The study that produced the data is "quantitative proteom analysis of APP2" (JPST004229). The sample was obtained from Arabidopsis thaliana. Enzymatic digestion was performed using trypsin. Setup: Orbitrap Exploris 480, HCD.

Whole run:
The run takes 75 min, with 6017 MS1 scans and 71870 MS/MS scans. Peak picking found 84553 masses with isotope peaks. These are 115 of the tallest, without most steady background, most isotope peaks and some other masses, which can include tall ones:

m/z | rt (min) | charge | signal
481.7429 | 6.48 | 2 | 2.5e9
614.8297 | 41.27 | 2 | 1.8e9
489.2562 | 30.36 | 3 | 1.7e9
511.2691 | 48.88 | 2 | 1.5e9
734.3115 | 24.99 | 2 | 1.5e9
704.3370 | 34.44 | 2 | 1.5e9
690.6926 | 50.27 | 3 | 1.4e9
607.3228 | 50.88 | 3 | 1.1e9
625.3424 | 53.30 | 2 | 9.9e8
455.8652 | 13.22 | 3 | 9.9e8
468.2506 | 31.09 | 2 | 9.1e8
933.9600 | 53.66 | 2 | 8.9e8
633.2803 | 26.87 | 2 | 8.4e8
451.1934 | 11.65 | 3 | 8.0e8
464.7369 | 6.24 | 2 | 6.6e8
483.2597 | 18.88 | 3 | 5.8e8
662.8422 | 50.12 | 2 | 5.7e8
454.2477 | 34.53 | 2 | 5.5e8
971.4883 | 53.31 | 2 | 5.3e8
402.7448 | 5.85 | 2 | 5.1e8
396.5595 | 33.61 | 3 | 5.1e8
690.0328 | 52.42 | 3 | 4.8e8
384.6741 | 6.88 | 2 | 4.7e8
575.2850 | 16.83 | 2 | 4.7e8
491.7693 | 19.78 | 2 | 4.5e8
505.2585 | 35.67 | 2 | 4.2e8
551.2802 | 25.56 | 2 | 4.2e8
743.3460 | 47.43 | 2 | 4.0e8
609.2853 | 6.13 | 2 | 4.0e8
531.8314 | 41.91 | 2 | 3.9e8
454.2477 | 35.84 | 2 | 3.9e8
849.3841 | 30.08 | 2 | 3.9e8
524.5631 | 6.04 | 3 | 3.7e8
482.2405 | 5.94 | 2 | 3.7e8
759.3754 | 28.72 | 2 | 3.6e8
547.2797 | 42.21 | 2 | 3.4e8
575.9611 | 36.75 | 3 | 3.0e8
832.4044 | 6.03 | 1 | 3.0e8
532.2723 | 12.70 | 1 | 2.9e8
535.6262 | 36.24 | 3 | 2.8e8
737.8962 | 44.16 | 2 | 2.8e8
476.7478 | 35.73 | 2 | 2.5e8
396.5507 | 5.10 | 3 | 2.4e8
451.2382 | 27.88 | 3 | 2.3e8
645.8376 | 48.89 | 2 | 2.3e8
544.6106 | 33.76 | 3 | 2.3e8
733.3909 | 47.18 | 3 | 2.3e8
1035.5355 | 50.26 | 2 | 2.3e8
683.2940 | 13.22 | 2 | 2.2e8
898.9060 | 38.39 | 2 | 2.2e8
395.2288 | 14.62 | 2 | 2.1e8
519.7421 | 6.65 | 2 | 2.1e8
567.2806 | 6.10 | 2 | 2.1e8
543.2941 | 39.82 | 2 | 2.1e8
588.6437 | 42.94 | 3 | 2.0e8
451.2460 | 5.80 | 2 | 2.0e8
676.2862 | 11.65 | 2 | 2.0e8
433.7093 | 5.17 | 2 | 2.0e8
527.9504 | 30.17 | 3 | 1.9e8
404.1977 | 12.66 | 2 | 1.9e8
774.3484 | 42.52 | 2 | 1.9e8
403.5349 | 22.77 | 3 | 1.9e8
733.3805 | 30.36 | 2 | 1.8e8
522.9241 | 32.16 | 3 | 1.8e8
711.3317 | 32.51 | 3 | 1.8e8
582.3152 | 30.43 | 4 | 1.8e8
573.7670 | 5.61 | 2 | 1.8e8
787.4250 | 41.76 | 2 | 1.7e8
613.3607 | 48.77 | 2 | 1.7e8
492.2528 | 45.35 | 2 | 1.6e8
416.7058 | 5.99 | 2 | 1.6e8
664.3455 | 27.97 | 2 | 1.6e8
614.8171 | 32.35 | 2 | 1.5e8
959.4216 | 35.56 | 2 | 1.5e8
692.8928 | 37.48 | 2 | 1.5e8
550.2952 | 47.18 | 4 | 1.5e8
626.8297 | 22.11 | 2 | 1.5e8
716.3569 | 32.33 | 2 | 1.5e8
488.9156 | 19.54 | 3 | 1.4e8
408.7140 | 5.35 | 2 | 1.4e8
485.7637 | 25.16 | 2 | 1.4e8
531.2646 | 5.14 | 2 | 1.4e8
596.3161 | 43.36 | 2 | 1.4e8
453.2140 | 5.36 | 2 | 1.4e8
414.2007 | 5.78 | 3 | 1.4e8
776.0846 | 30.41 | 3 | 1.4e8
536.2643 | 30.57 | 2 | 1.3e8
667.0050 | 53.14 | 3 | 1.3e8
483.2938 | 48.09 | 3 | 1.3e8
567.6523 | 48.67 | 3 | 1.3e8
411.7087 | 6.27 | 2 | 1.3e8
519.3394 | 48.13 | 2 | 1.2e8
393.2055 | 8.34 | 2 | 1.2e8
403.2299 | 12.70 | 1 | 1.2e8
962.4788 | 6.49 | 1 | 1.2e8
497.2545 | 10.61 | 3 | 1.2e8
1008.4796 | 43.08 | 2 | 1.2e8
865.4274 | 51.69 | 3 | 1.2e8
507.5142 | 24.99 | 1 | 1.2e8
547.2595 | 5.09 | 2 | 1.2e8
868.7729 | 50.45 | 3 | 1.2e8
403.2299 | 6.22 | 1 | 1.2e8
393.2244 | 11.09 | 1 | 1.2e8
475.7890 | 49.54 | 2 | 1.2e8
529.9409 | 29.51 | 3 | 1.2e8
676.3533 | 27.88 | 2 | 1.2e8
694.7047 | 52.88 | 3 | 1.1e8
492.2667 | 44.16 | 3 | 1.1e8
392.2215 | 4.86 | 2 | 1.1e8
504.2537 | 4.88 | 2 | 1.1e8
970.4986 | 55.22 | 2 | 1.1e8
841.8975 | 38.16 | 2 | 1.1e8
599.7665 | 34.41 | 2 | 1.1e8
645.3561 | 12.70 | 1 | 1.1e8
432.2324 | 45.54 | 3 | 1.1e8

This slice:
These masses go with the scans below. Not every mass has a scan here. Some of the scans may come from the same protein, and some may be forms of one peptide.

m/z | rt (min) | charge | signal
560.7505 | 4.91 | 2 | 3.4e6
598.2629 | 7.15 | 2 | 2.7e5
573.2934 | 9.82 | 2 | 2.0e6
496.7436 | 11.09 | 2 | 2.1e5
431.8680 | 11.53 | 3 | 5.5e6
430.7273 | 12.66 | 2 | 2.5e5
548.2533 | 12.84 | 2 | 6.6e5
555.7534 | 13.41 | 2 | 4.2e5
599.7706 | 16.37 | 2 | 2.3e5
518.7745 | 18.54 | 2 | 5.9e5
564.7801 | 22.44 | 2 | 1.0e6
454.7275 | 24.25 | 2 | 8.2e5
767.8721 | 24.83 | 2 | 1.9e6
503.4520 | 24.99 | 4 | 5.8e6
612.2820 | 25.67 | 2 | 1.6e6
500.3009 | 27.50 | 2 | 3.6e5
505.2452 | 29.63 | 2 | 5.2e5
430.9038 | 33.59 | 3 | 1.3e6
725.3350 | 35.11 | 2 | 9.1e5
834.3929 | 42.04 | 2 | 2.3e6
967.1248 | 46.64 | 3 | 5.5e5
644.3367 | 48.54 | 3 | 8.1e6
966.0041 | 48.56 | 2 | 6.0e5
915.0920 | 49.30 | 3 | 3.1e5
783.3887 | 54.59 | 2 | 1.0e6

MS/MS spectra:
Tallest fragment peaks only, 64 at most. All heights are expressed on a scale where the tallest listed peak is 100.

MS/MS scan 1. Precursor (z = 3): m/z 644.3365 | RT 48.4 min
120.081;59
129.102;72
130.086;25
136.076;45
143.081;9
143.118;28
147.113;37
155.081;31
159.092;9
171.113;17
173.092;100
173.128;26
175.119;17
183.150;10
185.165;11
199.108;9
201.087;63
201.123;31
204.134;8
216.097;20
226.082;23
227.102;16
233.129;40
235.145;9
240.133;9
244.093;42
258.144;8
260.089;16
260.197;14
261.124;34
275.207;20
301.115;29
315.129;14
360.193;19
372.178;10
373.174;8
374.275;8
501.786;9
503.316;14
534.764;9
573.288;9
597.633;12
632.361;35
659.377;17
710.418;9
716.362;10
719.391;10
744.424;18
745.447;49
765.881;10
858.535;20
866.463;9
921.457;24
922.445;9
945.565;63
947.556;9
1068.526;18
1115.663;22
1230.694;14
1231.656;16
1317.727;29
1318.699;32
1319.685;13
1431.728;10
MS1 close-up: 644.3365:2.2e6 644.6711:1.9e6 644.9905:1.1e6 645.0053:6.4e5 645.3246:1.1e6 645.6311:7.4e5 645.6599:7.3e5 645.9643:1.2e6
Peaks accounted for: [(147.113, "y1"), (275.207, "y2"), (374.275, "y3"), (503.316, "y4"), (632.361, "y5"), (745.447, "y6"), (858.535, "y7"), (945.565, "y8"), (1115.663, "y10"), (1230.694, "y11"), (1317.727, "y12"), (659.377, "y12++"), (744.424, "y14++"), (201.087, "b2"), (315.129, "b3"), (129.102, "y1-H2O"), (130.086, "y1-NH3"), (173.092, "a2"), (258.144, "GLS internal"), (260.089, "SDG internal"), (301.115, "NEG internal"), (372.178, "IEE internal"), (373.174, "GLSD internal")]
Proposed peptide: AENEGLSDGLSLIEEVKK
Probability correct: 0.99
Not ruled out: nothing close
Probable second peptide in the scan: AAPYVLSYFSDSKDELK [z=3] - b2 143.081, b3 240.133, y2 260.197, y6 719.391, y8 921.457, y9 1068.526

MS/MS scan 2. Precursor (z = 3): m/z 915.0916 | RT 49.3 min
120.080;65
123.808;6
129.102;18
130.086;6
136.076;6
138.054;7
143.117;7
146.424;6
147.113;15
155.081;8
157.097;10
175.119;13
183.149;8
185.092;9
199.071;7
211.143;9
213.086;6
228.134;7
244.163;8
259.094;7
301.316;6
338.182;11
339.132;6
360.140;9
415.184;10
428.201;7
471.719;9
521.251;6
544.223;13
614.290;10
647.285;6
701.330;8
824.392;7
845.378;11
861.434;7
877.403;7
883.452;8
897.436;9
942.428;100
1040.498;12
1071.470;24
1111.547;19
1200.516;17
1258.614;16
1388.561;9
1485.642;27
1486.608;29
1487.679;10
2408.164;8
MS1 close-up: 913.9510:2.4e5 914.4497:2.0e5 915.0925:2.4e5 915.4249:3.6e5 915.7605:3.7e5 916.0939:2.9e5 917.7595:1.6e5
Peaks accounted for: [(175.119, "y1"), (338.182, "y2"), (614.290, "y4"), (701.330, "y5"), (845.378, "y7"), (942.428, "y8"), (471.719, "y8++"), (1071.470, "y9"), (1200.516, "y10"), (1485.642, "y13"), (155.081, "b2"), (1040.498, "b11"), (1111.547, "b12"), (1258.614, "b13"), (157.097, "PS-CO internal"), (185.092, "PS internal"), (259.094, "EE internal"), (360.140, "TEE internal"), (415.184, "PSTE internal"), (544.223, "PSTEE internal"), (120.080, "F immonium"), (136.076, "Y immonium")]
Proposed peptide: GPPAAM(+15.99)VTGLEAFPSTEEPGSSFEYR
Probability correct: 0.90
Not ruled out: nothing close

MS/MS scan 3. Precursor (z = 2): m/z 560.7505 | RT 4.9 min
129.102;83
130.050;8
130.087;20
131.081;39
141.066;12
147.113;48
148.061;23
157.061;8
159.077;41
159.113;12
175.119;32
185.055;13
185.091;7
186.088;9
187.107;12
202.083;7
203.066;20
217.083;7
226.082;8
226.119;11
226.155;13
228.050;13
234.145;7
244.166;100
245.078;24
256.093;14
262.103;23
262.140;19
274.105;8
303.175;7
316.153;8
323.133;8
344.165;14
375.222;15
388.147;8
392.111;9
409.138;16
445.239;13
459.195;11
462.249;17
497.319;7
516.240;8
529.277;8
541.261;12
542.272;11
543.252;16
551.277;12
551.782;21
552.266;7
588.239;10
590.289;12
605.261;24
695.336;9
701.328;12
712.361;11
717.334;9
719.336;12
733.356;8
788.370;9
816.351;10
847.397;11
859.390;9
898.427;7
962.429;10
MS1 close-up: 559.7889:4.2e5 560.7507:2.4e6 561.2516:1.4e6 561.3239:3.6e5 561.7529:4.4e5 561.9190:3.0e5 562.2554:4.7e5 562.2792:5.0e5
Peaks accounted for: [(148.061, "y1"), (262.103, "y2"), (409.138, "y3"), (605.261, "y5"), (733.356, "y6"), (847.397, "y7"), (962.429, "y8"), (159.077, "b2"), (274.105, "b3"), (388.147, "b4"), (516.240, "b5"), (712.361, "b7"), (859.390, "b8"), (130.050, "y1-H2O"), (245.078, "y2-NH3"), (392.111, "y3-NH3"), (541.261, "y5-CH4SO"), (588.239, "y5-NH3"), (898.427, "y8-CH4SO"), (141.066, "b2-H2O"), (256.093, "b3-H2O"), (695.336, "b7-NH3"), (131.081, "a2"), (344.165, "PVM(+15.99) internal")]
Proposed peptide: ASDNKPVM(+15.99)NE
Probability correct: 0.99
Not ruled out: nothing close

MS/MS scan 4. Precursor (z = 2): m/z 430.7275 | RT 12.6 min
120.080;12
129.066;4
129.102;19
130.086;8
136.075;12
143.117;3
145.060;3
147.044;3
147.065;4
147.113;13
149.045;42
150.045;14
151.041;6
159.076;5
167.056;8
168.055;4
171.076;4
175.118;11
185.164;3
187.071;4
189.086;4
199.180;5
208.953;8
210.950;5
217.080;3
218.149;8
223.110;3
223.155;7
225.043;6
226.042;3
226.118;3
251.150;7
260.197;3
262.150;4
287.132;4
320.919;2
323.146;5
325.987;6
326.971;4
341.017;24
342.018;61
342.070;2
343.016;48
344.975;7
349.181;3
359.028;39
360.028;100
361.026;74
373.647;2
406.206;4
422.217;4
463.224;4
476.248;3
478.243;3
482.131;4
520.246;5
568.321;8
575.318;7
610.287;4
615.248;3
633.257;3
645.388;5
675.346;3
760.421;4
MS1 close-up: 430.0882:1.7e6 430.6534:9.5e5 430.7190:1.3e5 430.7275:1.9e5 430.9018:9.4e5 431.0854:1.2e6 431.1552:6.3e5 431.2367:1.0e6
Peaks accounted for: [(175.118, "y1"), (476.248, "y4"), (575.318, "y5"), (187.071, "b2"), (159.076, "a2"), (422.217, "precursor-NH3++")]
Proposed peptide: DAVVEATR
Probability correct: 0.90
Not ruled out: nothing close

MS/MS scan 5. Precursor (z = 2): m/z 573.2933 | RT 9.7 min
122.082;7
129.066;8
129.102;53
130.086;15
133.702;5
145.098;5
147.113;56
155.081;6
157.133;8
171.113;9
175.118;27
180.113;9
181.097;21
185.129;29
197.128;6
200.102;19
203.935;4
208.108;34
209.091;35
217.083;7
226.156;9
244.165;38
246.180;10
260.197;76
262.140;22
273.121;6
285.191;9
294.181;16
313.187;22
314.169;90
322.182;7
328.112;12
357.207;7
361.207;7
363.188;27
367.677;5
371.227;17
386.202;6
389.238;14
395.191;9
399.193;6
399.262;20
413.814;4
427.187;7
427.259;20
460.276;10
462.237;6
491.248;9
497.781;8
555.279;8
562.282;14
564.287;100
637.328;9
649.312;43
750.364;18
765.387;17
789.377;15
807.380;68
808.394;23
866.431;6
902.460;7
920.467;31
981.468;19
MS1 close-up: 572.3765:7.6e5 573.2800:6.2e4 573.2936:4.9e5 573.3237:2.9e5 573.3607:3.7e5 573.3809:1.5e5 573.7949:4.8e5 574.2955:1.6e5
Peaks accounted for: [(147.113, "y1"), (262.140, "y2"), (363.188, "y3"), (491.248, "y4"), (562.282, "y5"), (649.312, "y6"), (750.364, "y7"), (807.380, "y8"), (920.467, "y9"), (129.102, "y1-H2O"), (130.086, "y1-NH3"), (789.377, "y8-H2O"), (395.191, "y8-H2O++"), (902.460, "y9-H2O"), (208.108, "b2-H2O"), (209.091, "b2-NH3"), (637.328, "b7-H2O"), (765.387, "b8-H2O"), (866.431, "b9-H2O"), (981.468, "b10-H2O"), (564.287, "precursor-H2O++"), (171.113, "IG internal"), (200.102, "AQ internal"), (217.083, "TD internal")]
Proposed peptide: QPIGTSAQTDK
Probability correct: 0.99
Not ruled out: nothing close

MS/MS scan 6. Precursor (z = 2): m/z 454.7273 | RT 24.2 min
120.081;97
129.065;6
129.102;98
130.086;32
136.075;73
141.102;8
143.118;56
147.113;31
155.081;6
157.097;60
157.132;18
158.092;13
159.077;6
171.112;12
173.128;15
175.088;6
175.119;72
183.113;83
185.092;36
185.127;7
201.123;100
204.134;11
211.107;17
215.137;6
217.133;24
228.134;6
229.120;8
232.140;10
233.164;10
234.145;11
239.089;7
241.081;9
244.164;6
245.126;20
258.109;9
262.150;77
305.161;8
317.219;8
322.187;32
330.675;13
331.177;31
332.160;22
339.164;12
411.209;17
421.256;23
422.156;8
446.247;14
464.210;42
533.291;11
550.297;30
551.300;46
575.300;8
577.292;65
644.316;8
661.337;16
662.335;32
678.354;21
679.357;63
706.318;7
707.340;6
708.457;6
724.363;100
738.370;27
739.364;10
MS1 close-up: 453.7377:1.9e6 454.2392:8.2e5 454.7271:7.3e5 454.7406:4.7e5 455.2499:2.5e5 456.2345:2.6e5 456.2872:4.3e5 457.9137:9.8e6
Peaks accounted for: [(175.119, "y1"), (262.150, "y2"), (464.210, "y4"), (577.292, "y5"), (724.363, "y6"), (411.209, "y7++"), (185.092, "b2"), (332.160, "b3"), (158.092, "y1-NH3"), (245.126, "y2-NH3"), (707.340, "y6-NH3"), (157.097, "a2"), (120.081, "F immonium")]
Proposed peptide: SPFLSDSR
Probability correct: 0.99
Not ruled out: nothing close

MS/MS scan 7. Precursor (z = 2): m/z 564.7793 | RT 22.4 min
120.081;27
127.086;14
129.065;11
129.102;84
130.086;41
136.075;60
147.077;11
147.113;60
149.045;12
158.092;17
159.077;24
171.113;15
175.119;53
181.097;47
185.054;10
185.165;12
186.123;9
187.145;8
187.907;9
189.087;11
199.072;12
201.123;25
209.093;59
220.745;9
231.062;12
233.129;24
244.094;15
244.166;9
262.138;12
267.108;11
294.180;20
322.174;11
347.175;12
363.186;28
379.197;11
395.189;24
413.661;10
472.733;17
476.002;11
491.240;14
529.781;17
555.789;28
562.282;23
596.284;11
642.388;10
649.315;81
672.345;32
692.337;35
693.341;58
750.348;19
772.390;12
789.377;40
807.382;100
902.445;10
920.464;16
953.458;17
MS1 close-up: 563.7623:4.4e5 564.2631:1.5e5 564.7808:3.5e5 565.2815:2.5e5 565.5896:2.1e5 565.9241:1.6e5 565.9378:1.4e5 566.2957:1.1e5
Relative to scan 5, this peptide measures about 17.03 Da lighter. Shared peaks include that scan's y1, y2, y3, y4, y5, y6, y8 and y9.
Peaks accounted for: [(147.113, "y1"), (262.138, "y2"), (363.186, "y3"), (491.240, "y4"), (562.282, "y5"), (649.315, "y6"), (807.382, "y8"), (920.464, "y9"), (209.093, "b2"), (322.174, "b3"), (379.197, "b4"), (129.102, "y1-H2O"), (130.086, "y1-NH3"), (789.377, "y8-H2O"), (395.189, "y8-H2O++"), (902.445, "y9-H2O"), (181.097, "a2"), (294.180, "a3"), (159.077, "GT internal"), (171.113, "IG internal"), (189.087, "TS internal")]
Proposed peptide: (-17.03)-QPIGTSAQTDK
Probability correct: 0.99
Not ruled out: nothing close

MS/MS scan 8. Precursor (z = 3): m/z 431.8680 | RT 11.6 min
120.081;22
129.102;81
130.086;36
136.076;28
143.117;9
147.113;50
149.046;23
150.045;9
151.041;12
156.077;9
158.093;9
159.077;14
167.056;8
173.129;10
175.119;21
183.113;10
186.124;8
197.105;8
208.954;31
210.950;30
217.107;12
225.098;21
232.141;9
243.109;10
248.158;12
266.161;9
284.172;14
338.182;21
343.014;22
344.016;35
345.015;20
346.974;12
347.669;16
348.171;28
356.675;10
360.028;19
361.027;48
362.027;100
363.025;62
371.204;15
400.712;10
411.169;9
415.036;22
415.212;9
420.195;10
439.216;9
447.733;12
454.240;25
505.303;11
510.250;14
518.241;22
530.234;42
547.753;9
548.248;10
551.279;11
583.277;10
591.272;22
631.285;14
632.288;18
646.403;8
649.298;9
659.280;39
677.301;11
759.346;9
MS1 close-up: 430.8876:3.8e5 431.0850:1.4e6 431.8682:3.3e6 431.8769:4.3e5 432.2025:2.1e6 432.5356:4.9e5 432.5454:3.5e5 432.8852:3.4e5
Peaks accounted for: [(147.113, "y1"), (284.172, "y2"), (371.204, "y3"), (518.241, "y4"), (548.248, "b4"), (129.102, "y1-H2O"), (130.086, "y1-NH3"), (266.161, "y2-H2O"), (454.240, "y4-CH4SO"), (415.212, "b3-H2O"), (530.234, "b4-H2O"), (659.280, "b5-H2O"), (120.081, "F immonium")]
Proposed peptide: EFRDEVM(+15.99)SHK
Probability correct: 0.99
Not ruled out: nothing close

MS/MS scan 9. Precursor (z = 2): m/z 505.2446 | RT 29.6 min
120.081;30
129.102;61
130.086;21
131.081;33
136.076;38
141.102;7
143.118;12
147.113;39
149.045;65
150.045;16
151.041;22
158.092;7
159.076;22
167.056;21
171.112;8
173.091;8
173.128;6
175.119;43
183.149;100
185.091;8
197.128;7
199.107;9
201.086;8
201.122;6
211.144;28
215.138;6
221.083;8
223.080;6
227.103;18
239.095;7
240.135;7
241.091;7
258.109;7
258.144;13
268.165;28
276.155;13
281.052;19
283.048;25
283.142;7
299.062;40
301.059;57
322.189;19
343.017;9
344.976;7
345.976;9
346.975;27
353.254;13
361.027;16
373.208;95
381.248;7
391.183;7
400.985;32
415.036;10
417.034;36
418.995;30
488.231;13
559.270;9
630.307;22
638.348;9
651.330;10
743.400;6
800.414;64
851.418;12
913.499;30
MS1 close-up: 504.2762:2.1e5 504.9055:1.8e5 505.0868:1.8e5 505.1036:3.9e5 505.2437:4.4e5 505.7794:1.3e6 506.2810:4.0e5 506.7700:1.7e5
Peaks accounted for: [(147.113, "y1"), (276.155, "y2"), (391.183, "y3"), (651.330, "y5"), (851.418, "y7"), (159.076, "b2"), (129.102, "y1-H2O"), (130.086, "y1-NH3"), (258.144, "y2-H2O"), (131.081, "a2"), (120.081, "F immonium")]
Proposed peptide: SAAEFLDEK
Probability correct: 0.90
Not ruled out: nothing close

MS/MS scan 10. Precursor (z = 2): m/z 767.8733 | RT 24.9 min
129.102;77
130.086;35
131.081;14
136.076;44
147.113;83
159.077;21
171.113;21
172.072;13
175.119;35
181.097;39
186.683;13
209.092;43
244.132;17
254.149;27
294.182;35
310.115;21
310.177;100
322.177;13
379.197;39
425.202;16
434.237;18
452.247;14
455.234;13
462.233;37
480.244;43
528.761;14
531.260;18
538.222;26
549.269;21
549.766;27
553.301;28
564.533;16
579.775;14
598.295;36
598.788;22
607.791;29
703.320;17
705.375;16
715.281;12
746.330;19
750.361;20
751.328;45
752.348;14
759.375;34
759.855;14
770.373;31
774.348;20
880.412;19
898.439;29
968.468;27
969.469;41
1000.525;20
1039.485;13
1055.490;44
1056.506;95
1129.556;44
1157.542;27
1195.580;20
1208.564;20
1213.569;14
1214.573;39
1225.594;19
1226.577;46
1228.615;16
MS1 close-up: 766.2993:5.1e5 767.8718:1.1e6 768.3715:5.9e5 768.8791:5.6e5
Compared with scan 7, the neutral mass is about 406.19 Da heavier. The peaks in common include scan 7's b2, b3, b4 and y1. Moved by the same mass: scan 7's y5 to 968.468 (y8 here), y6 to 1055.490 (y9 here), y8 to 1213.569 (y11 here).
Peaks accounted for: [(147.113, "y1"), (310.177, "y2"), (425.202, "y3"), (553.301, "y4"), (968.468, "y8"), (1055.490, "y9"), (1213.569, "y11"), (209.092, "b2"), (322.177, "b3"), (379.197, "b4"), (480.244, "b5"), (129.102, "y1-H2O"), (130.086, "y1-NH3"), (752.348, "y6-NH3"), (880.412, "y7-NH3"), (462.233, "b5-H2O"), (549.269, "b6-H2O"), (181.097, "a2"), (294.182, "a3"), (452.247, "a5"), (131.081, "GT-CO internal"), (159.077, "GT internal"), (171.113, "IG internal"), (136.076, "Y immonium")]
Proposed peptide: (-17.03)-QPIGTSAQTDKDYK
Probability correct: 0.99
Not ruled out: nothing close

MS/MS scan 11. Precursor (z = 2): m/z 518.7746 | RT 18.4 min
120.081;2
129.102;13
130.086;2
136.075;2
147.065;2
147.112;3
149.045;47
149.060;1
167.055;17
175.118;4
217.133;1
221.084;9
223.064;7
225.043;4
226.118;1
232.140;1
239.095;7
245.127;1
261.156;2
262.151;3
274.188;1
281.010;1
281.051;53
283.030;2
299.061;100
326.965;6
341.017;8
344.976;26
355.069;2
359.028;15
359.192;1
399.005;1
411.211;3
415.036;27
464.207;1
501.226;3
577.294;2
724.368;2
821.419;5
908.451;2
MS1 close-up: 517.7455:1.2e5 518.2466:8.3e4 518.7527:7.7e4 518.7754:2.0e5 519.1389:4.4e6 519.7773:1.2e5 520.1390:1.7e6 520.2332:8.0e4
Against scan 6, the neutral mass is about 128.09 Da heavier. The peaks in common include scan 6's y1, y2, y4, y5, y6 and y7++.
Peaks accounted for: [(175.118, "y1"), (262.151, "y2"), (464.207, "y4"), (577.294, "y5"), (724.368, "y6"), (821.419, "y7"), (411.211, "y7++"), (908.451, "y8"), (245.127, "y2-NH3"), (120.081, "F immonium")]
Proposed peptide: KSPFLSDSR
Probability correct: 0.90
Not ruled out: nothing close

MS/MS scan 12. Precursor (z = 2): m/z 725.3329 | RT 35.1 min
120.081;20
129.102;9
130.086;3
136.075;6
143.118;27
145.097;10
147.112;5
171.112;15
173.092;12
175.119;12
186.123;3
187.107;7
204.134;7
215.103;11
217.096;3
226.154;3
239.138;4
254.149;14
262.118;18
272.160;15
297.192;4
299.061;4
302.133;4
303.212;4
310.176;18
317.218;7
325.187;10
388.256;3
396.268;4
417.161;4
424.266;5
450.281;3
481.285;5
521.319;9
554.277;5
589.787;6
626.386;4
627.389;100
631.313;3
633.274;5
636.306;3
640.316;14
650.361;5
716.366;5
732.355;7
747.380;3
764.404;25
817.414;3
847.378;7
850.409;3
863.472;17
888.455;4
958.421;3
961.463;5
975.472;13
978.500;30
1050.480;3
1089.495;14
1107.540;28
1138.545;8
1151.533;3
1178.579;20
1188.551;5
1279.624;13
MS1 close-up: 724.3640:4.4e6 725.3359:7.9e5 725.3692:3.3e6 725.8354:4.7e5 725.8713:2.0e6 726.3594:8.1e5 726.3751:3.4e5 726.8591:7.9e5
Peaks accounted for: [(175.119, "y1"), (633.274, "y5"), (732.355, "y6"), (847.378, "y7"), (1089.495, "y9"), (1188.551, "y10"), (262.118, "b2"), (958.421, "y8-NH3"), (120.081, "F immonium")]
Proposed peptide: FNVNQDVEDVDR
Probability correct: 0.90
Not ruled out: nothing close
Probable second peptide in the scan: KGLTAEDVNEAFR [z=2] - b2 186.123, y5 636.306, y7 850.409, y9 1050.480, y10 1151.533

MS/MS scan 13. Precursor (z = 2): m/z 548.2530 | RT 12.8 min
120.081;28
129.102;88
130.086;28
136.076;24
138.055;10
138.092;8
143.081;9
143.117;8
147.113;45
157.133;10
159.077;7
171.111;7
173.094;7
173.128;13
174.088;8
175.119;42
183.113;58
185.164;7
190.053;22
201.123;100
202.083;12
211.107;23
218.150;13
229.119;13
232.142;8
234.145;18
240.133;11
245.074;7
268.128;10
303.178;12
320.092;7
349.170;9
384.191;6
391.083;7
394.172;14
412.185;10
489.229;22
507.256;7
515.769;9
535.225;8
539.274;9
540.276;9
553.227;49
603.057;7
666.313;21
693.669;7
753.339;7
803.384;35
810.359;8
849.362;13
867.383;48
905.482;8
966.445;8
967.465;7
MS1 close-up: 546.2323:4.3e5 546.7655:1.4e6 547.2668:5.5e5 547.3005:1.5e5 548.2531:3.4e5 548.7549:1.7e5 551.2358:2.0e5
Peaks accounted for: [(147.113, "y1"), (234.145, "y2"), (349.170, "y3"), (553.227, "y5"), (666.313, "y6"), (753.339, "y7"), (810.359, "y8"), (867.383, "y9"), (966.445, "y10"), (229.119, "b2"), (129.102, "y1-H2O"), (130.086, "y1-NH3"), (489.229, "y5-CH4SO"), (535.225, "y5-H2O"), (803.384, "y9-CH4SO"), (849.362, "y9-H2O"), (211.107, "b2-H2O"), (268.128, "b3-H2O"), (412.185, "b5-H2O"), (201.123, "a2"), (143.117, "LG-CO internal"), (171.111, "LG internal"), (202.083, "GGS internal"), (320.092, "GM(+15.99)D internal")]
Proposed peptide: EVGGSLGM(+15.99)DSK
Probability correct: 0.99
Not ruled out: nothing close

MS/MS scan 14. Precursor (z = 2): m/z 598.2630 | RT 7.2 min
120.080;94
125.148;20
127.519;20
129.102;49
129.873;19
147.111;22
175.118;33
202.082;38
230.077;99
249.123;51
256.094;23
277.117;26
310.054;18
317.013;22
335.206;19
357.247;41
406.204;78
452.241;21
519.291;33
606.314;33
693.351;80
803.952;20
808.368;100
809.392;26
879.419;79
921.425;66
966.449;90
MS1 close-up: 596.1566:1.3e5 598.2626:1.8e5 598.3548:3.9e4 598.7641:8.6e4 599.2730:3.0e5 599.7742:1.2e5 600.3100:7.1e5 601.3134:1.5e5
Peaks accounted for: [(175.118, "y1"), (406.204, "y4"), (519.291, "y5"), (606.314, "y6"), (693.351, "y7"), (808.368, "y8"), (879.419, "y9"), (966.449, "y10"), (230.077, "b2"), (202.082, "a2")]
Proposed peptide: NDSADSSIGSSR
Probability correct: 0.99
Not ruled out: nothing close

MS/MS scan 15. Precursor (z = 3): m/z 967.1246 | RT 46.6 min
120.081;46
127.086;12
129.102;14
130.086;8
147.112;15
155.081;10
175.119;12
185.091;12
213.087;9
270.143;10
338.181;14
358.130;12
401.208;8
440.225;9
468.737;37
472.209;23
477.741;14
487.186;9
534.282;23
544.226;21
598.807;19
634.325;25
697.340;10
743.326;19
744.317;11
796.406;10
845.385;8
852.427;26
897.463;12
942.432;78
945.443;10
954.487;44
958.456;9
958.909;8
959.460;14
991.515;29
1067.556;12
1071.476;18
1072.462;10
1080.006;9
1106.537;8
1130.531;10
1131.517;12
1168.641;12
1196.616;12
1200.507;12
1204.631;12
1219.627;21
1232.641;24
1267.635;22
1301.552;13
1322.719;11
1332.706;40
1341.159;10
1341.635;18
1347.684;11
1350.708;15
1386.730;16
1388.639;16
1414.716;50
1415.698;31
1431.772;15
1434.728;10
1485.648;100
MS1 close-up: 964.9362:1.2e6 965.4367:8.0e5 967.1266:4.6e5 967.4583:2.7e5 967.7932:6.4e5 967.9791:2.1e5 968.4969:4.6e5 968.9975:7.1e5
Against scan 2, this peptide measures about 156.10 Da heavier. The peaks in common include scan 2's y1, y2, y7, y8, y9, y10 and y13. Moved by the same mass: scan 2's b11 to 1196.616 (b12 here), b12 to 1267.635 (b13 here), b13 to 1414.716 (b14 here).
Peaks accounted for: [(175.119, "y1"), (338.181, "y2"), (845.385, "y7"), (942.432, "y8"), (1071.476, "y9"), (1200.507, "y10"), (1301.552, "y11"), (1485.648, "y13"), (743.326, "y13++"), (697.340, "b7"), (796.406, "b8"), (897.463, "b9"), (954.487, "b10"), (477.741, "b10++"), (1067.556, "b11"), (534.282, "b11++"), (1196.616, "b12"), (598.807, "b12++"), (1267.635, "b13"), (634.325, "b13++"), (1414.716, "b14"), (440.225, "b9-H2O++"), (468.737, "b10-H2O++"), (1350.708, "b14-CH4SO"), (127.086, "GP-CO internal"), (155.081, "GP internal"), (185.091, "PS internal"), (544.226, "PSTEE internal"), (120.081, "F immonium")]
Proposed peptide: RGPPAAM(+15.99)VTGLEAFPSTEEPGSSFEYR
Probability correct: 0.99
Not ruled out: nothing close

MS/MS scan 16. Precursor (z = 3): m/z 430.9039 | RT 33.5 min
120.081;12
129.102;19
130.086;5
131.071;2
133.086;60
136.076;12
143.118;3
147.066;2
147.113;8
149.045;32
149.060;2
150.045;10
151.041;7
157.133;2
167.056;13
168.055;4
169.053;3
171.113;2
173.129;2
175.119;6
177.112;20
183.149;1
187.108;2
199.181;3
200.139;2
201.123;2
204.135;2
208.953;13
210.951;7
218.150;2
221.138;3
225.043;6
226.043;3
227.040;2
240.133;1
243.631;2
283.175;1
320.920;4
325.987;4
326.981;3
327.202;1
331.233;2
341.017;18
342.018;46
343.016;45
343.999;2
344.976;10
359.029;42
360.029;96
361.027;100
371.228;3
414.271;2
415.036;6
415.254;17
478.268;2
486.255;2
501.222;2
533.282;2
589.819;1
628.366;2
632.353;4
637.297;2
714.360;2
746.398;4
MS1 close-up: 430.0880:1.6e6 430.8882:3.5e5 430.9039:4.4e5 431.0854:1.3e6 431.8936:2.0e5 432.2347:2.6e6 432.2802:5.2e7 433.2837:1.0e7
Peaks accounted for: [(147.113, "y1"), (218.150, "y2"), (331.233, "y3"), (478.268, "y4"), (371.228, "b3"), (486.255, "b4"), (243.631, "b4++"), (714.360, "b6"), (129.102, "y1-H2O"), (130.086, "y1-NH3"), (200.139, "y2-H2O"), (201.123, "y2-NH3"), (414.271, "y4-CH4SO"), (628.366, "y6-CH4SO"), (177.112, "b3-H2O++")]
Proposed peptide: LKEDLDVM(+15.99)LAK
Probability correct: 0.90
Not ruled out: nothing close

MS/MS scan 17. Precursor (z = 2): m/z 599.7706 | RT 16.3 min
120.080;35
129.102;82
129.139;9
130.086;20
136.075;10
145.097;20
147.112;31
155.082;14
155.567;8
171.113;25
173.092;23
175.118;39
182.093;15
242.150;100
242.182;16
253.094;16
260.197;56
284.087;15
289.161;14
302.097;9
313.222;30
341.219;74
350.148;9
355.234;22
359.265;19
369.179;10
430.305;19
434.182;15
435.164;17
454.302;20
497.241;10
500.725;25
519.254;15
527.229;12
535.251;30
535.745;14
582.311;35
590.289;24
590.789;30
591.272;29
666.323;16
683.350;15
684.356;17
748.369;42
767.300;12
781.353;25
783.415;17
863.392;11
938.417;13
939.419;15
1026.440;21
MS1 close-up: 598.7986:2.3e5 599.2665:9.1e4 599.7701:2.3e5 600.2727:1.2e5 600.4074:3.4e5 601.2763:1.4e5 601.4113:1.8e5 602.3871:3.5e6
Peaks accounted for: [(175.118, "y1"), (289.161, "y2"), (519.254, "y4"), (666.323, "y5"), (781.353, "y6"), (939.419, "y8"), (1026.440, "y9"), (173.092, "b2"), (155.082, "b2-H2O"), (145.097, "a2"), (120.080, "F immonium")]
Proposed peptide: ATSSADFTENR
Probability correct: 0.99
Not ruled out: nothing close

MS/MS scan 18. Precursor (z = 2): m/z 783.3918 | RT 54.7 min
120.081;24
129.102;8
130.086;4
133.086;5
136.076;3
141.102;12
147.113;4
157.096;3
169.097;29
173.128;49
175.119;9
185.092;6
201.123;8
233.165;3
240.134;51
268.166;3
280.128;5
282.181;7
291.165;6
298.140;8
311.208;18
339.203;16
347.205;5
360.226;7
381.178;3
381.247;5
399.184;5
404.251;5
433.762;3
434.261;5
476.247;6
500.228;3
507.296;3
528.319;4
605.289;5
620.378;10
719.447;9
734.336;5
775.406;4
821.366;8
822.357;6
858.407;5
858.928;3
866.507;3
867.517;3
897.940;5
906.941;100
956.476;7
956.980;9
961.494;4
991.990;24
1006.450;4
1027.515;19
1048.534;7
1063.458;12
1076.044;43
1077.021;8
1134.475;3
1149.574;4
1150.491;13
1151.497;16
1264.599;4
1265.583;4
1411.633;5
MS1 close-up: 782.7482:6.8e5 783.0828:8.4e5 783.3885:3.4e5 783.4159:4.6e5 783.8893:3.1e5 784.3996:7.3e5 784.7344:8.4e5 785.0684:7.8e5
Peaks accounted for: [(147.113, "y1"), (291.165, "y3"), (404.251, "y4"), (775.406, "y7"), (961.494, "y8"), (1048.534, "y9"), (1149.574, "y10"), (129.102, "y1-H2O"), (130.086, "y1-NH3"), (298.140, "b3-H2O"), (399.184, "b4-H2O"), (500.228, "b5-H2O")]
Proposed peptide: (+42.01)-ATTTTSWEELLGSK
Probability correct: 0.90
Not ruled out: nothing close

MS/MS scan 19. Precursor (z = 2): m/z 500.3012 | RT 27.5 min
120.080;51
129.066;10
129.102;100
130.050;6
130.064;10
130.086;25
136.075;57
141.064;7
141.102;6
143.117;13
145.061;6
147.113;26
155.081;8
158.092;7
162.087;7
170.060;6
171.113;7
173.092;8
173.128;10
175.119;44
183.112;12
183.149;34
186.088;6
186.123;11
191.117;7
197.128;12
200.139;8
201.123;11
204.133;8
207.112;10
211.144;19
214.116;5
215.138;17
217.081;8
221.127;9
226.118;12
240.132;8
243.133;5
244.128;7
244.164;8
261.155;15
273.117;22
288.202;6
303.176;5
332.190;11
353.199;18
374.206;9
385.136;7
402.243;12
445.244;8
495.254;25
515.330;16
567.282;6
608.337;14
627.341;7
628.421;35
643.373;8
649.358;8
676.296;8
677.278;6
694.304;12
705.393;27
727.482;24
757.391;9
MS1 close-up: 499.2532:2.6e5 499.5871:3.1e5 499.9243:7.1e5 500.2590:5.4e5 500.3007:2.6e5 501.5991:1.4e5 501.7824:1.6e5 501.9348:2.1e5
Peaks accounted for: [(175.119, "y1"), (303.176, "y2"), (402.243, "y3"), (515.330, "y4"), (628.421, "y5"), (727.482, "y6"), (145.061, "b2"), (273.117, "b3"), (158.092, "y1-NH3")]
Proposed peptide: SGQVLIVQR
Probability correct: 0.99
Not ruled out: nothing close

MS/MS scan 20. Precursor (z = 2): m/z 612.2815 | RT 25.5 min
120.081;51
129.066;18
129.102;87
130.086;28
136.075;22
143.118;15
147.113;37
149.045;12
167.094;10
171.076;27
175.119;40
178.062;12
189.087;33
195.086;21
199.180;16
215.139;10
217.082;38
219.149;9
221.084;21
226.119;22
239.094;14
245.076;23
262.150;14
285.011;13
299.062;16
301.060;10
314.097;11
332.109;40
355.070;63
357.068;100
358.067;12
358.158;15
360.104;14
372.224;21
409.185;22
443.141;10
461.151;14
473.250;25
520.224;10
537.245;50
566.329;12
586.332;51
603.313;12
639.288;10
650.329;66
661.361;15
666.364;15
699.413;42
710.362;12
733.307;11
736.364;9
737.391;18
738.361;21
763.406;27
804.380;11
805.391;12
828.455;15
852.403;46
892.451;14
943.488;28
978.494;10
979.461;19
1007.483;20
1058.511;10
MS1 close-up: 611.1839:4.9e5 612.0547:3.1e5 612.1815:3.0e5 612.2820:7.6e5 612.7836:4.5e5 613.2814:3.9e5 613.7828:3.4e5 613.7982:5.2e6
Peaks accounted for: [(175.119, "y1"), (262.150, "y2"), (409.185, "y3"), (537.245, "y4"), (650.329, "y5"), (763.406, "y6"), (892.451, "y7"), (1007.483, "y8"), (217.082, "b2"), (332.109, "b3"), (461.151, "b4"), (473.250, "y4-CH4SO"), (586.332, "y5-CH4SO"), (699.413, "y6-CH4SO"), (828.455, "y7-CH4SO"), (943.488, "y8-CH4SO"), (1058.511, "y9-CH4SO"), (314.097, "b3-H2O"), (443.141, "b4-H2O"), (189.087, "a2"), (358.158, "DEL internal"), (360.104, "DDE internal")]
Proposed peptide: TDDELLQM(+15.99)SR
Probability correct: 0.99
Not ruled out: nothing close

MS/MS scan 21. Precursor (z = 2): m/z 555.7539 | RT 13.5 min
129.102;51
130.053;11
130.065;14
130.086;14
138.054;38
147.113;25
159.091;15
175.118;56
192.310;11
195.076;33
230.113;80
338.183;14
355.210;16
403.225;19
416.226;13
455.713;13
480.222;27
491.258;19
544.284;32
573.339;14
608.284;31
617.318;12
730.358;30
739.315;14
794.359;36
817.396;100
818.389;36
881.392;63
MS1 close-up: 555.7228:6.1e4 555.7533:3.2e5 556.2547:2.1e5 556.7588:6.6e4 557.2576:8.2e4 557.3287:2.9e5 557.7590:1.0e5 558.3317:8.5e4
Peaks accounted for: [(175.118, "y1"), (480.222, "y4"), (608.284, "y5"), (794.359, "y6"), (881.392, "y7"), (230.113, "b2"), (416.226, "y4-CH4SO"), (544.284, "y5-CH4SO"), (730.358, "y6-CH4SO"), (817.396, "y7-CH4SO"), (159.091, "W immonium")]
Proposed peptide: TQSWQAM(+15.99)SR
Probability correct: 0.99
Not ruled out: nothing close

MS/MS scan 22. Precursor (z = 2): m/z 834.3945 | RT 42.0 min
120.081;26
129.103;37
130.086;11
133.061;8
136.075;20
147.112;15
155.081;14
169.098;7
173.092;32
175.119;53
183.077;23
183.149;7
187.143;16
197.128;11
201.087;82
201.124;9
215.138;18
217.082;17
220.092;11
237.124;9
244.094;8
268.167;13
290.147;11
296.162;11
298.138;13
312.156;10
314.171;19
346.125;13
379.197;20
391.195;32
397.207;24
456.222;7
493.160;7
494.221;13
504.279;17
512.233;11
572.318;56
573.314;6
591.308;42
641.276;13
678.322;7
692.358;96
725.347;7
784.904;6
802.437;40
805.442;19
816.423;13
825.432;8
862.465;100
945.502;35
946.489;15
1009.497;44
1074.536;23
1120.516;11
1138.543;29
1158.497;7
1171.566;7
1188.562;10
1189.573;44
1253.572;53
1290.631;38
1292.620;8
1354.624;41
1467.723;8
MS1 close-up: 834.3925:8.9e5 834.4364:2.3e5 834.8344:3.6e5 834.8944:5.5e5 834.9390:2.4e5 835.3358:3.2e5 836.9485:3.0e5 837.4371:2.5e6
Peaks accounted for: [(175.119, "y1"), (290.147, "y2"), (391.195, "y3"), (504.279, "y4"), (591.308, "y5"), (692.358, "y6"), (805.442, "y7"), (862.465, "y8"), (1009.497, "y9"), (1138.543, "y10"), (1253.572, "y11"), (1354.624, "y12"), (201.087, "b2"), (314.171, "b3"), (945.502, "y9-CH4SO"), (1189.573, "y11-CH4SO"), (725.347, "y13-H2O++"), (183.077, "b2-H2O"), (296.162, "b3-H2O"), (397.207, "b4-H2O"), (512.233, "b5-H2O"), (641.276, "b6-H2O"), (173.092, "a2"), (187.143, "LT-CO internal"), (197.128, "LT-H2O internal"), (201.124, "SL internal"), (215.138, "LT internal"), (217.082, "TD internal"), (346.125, "TDE internal"), (493.160, "TDEM(+15.99) internal")]
Proposed peptide: EALTDEM(+15.99)GLTSLTDR
Probability correct: 0.99
Not ruled out: nothing close

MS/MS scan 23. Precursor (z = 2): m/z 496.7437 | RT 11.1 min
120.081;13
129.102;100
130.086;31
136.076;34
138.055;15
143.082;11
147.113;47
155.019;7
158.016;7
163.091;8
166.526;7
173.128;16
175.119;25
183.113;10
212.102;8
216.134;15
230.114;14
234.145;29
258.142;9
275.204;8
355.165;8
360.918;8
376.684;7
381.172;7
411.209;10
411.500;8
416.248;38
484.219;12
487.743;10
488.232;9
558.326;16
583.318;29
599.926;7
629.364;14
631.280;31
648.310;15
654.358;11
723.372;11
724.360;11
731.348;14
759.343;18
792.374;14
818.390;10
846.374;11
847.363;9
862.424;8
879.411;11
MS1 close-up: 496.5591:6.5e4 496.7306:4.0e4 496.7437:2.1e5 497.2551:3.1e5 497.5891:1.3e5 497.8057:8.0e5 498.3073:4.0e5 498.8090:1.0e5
Peaks accounted for: [(147.113, "y1"), (234.145, "y2"), (484.219, "b4"), (631.280, "b5"), (759.343, "b6"), (846.374, "b7"), (129.102, "y1-H2O"), (130.086, "y1-NH3"), (216.134, "y2-H2O"), (731.348, "a6"), (487.743, "precursor-H2O++"), (488.232, "precursor-NH3++"), (120.081, "F immonium")]
Proposed peptide: (-17.03)-QRSEFQSK
Probability correct: 0.99
Not ruled out: nothing close

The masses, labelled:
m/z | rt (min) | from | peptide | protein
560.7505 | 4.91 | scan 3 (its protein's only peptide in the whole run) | ASDNKPVM(+15.99)NE | Wound-induced basic protein (A0A654F4Y0) (rests on one peptide)
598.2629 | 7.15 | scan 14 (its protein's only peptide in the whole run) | NDSADSSIGSSR | CID7 (rests on one peptide)
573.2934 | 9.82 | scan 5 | QPIGTSAQTDK | PIP1-3
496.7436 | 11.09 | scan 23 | (-17.03)-QRSEFQSK | TL29
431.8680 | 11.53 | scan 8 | EFRDEVM(+15.99)SHK | At2g42690
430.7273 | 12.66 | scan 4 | DAVVEATR | GSTU7
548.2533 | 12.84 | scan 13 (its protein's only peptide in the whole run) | EVGGSLGM(+15.99)DSK | MCA23.20 (rests on one peptide)
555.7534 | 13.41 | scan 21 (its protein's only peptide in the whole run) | TQSWQAM(+15.99)SR | EXPA8 (rests on one peptide)
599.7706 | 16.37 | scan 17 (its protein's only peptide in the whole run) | ATSSADFTENR | CKL13 (or a close relative) (rests on one peptide)
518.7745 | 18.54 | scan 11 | KSPFLSDSR | At2g42690
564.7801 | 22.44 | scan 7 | (-17.03)-QPIGTSAQTDK | PIP1-3
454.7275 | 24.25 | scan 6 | SPFLSDSR | At2g42690
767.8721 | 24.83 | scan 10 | (-17.03)-QPIGTSAQTDKDYK | PIP1-3
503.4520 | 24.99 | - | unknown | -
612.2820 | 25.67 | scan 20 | TDDELLQM(+15.99)SR | CARA
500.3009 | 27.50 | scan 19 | SGQVLIVQR | rpoC2
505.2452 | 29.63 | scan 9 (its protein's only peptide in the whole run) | SAAEFLDEK | URH1 (rests on one peptide)
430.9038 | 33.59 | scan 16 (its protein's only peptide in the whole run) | LKEDLDVM(+15.99)LAK | Uncharacterized protein (A0A654FR33) (rests on one peptide)
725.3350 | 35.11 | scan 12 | FNVNQDVEDVDR | CIB22
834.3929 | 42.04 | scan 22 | EALTDEM(+15.99)GLTSLTDR | ARL8A
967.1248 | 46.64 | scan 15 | RGPPAAM(+15.99)VTGLEAFPSTEEPGSSFEYR | acylphosphatase (A0A654FXY8)
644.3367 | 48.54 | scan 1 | AENEGLSDGLSLIEEVKK | TL29
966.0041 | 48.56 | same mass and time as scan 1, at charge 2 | AENEGLSDGLSLIEEVKK | TL29
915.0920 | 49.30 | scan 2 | GPPAAM(+15.99)VTGLEAFPSTEEPGSSFEYR | acylphosphatase (A0A654FXY8)
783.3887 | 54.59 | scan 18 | (+42.01)-ATTTTSWEELLGSK | At2g42690

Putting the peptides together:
- Scans 1 and 23: 2 peptides of Thylakoid lumenal 29 kDa protein, chloroplastic (TL29, P82281). These scans cover residues 90-97 and 149-166 of its 349 residues.
- Scans 2 and 15: 2 peptides of acylphosphatase (At5g03370, A0A654FXY8). These scans cover residues 142-168 of its 171 residues.
- Scans 5, 7 and 10: 2 peptides of Aquaporin PIP1-3 (PIP1-3, Q08733). These scans cover residues 19-32 of its 286 residues.
- Scans 6, 8, 11 and 18: 4 peptides of Phospholipase A1-IIdelta (At2g42690, Q9SJI7). These scans cover residues 2-15, 276-285 and 322-330 of its 412 residues.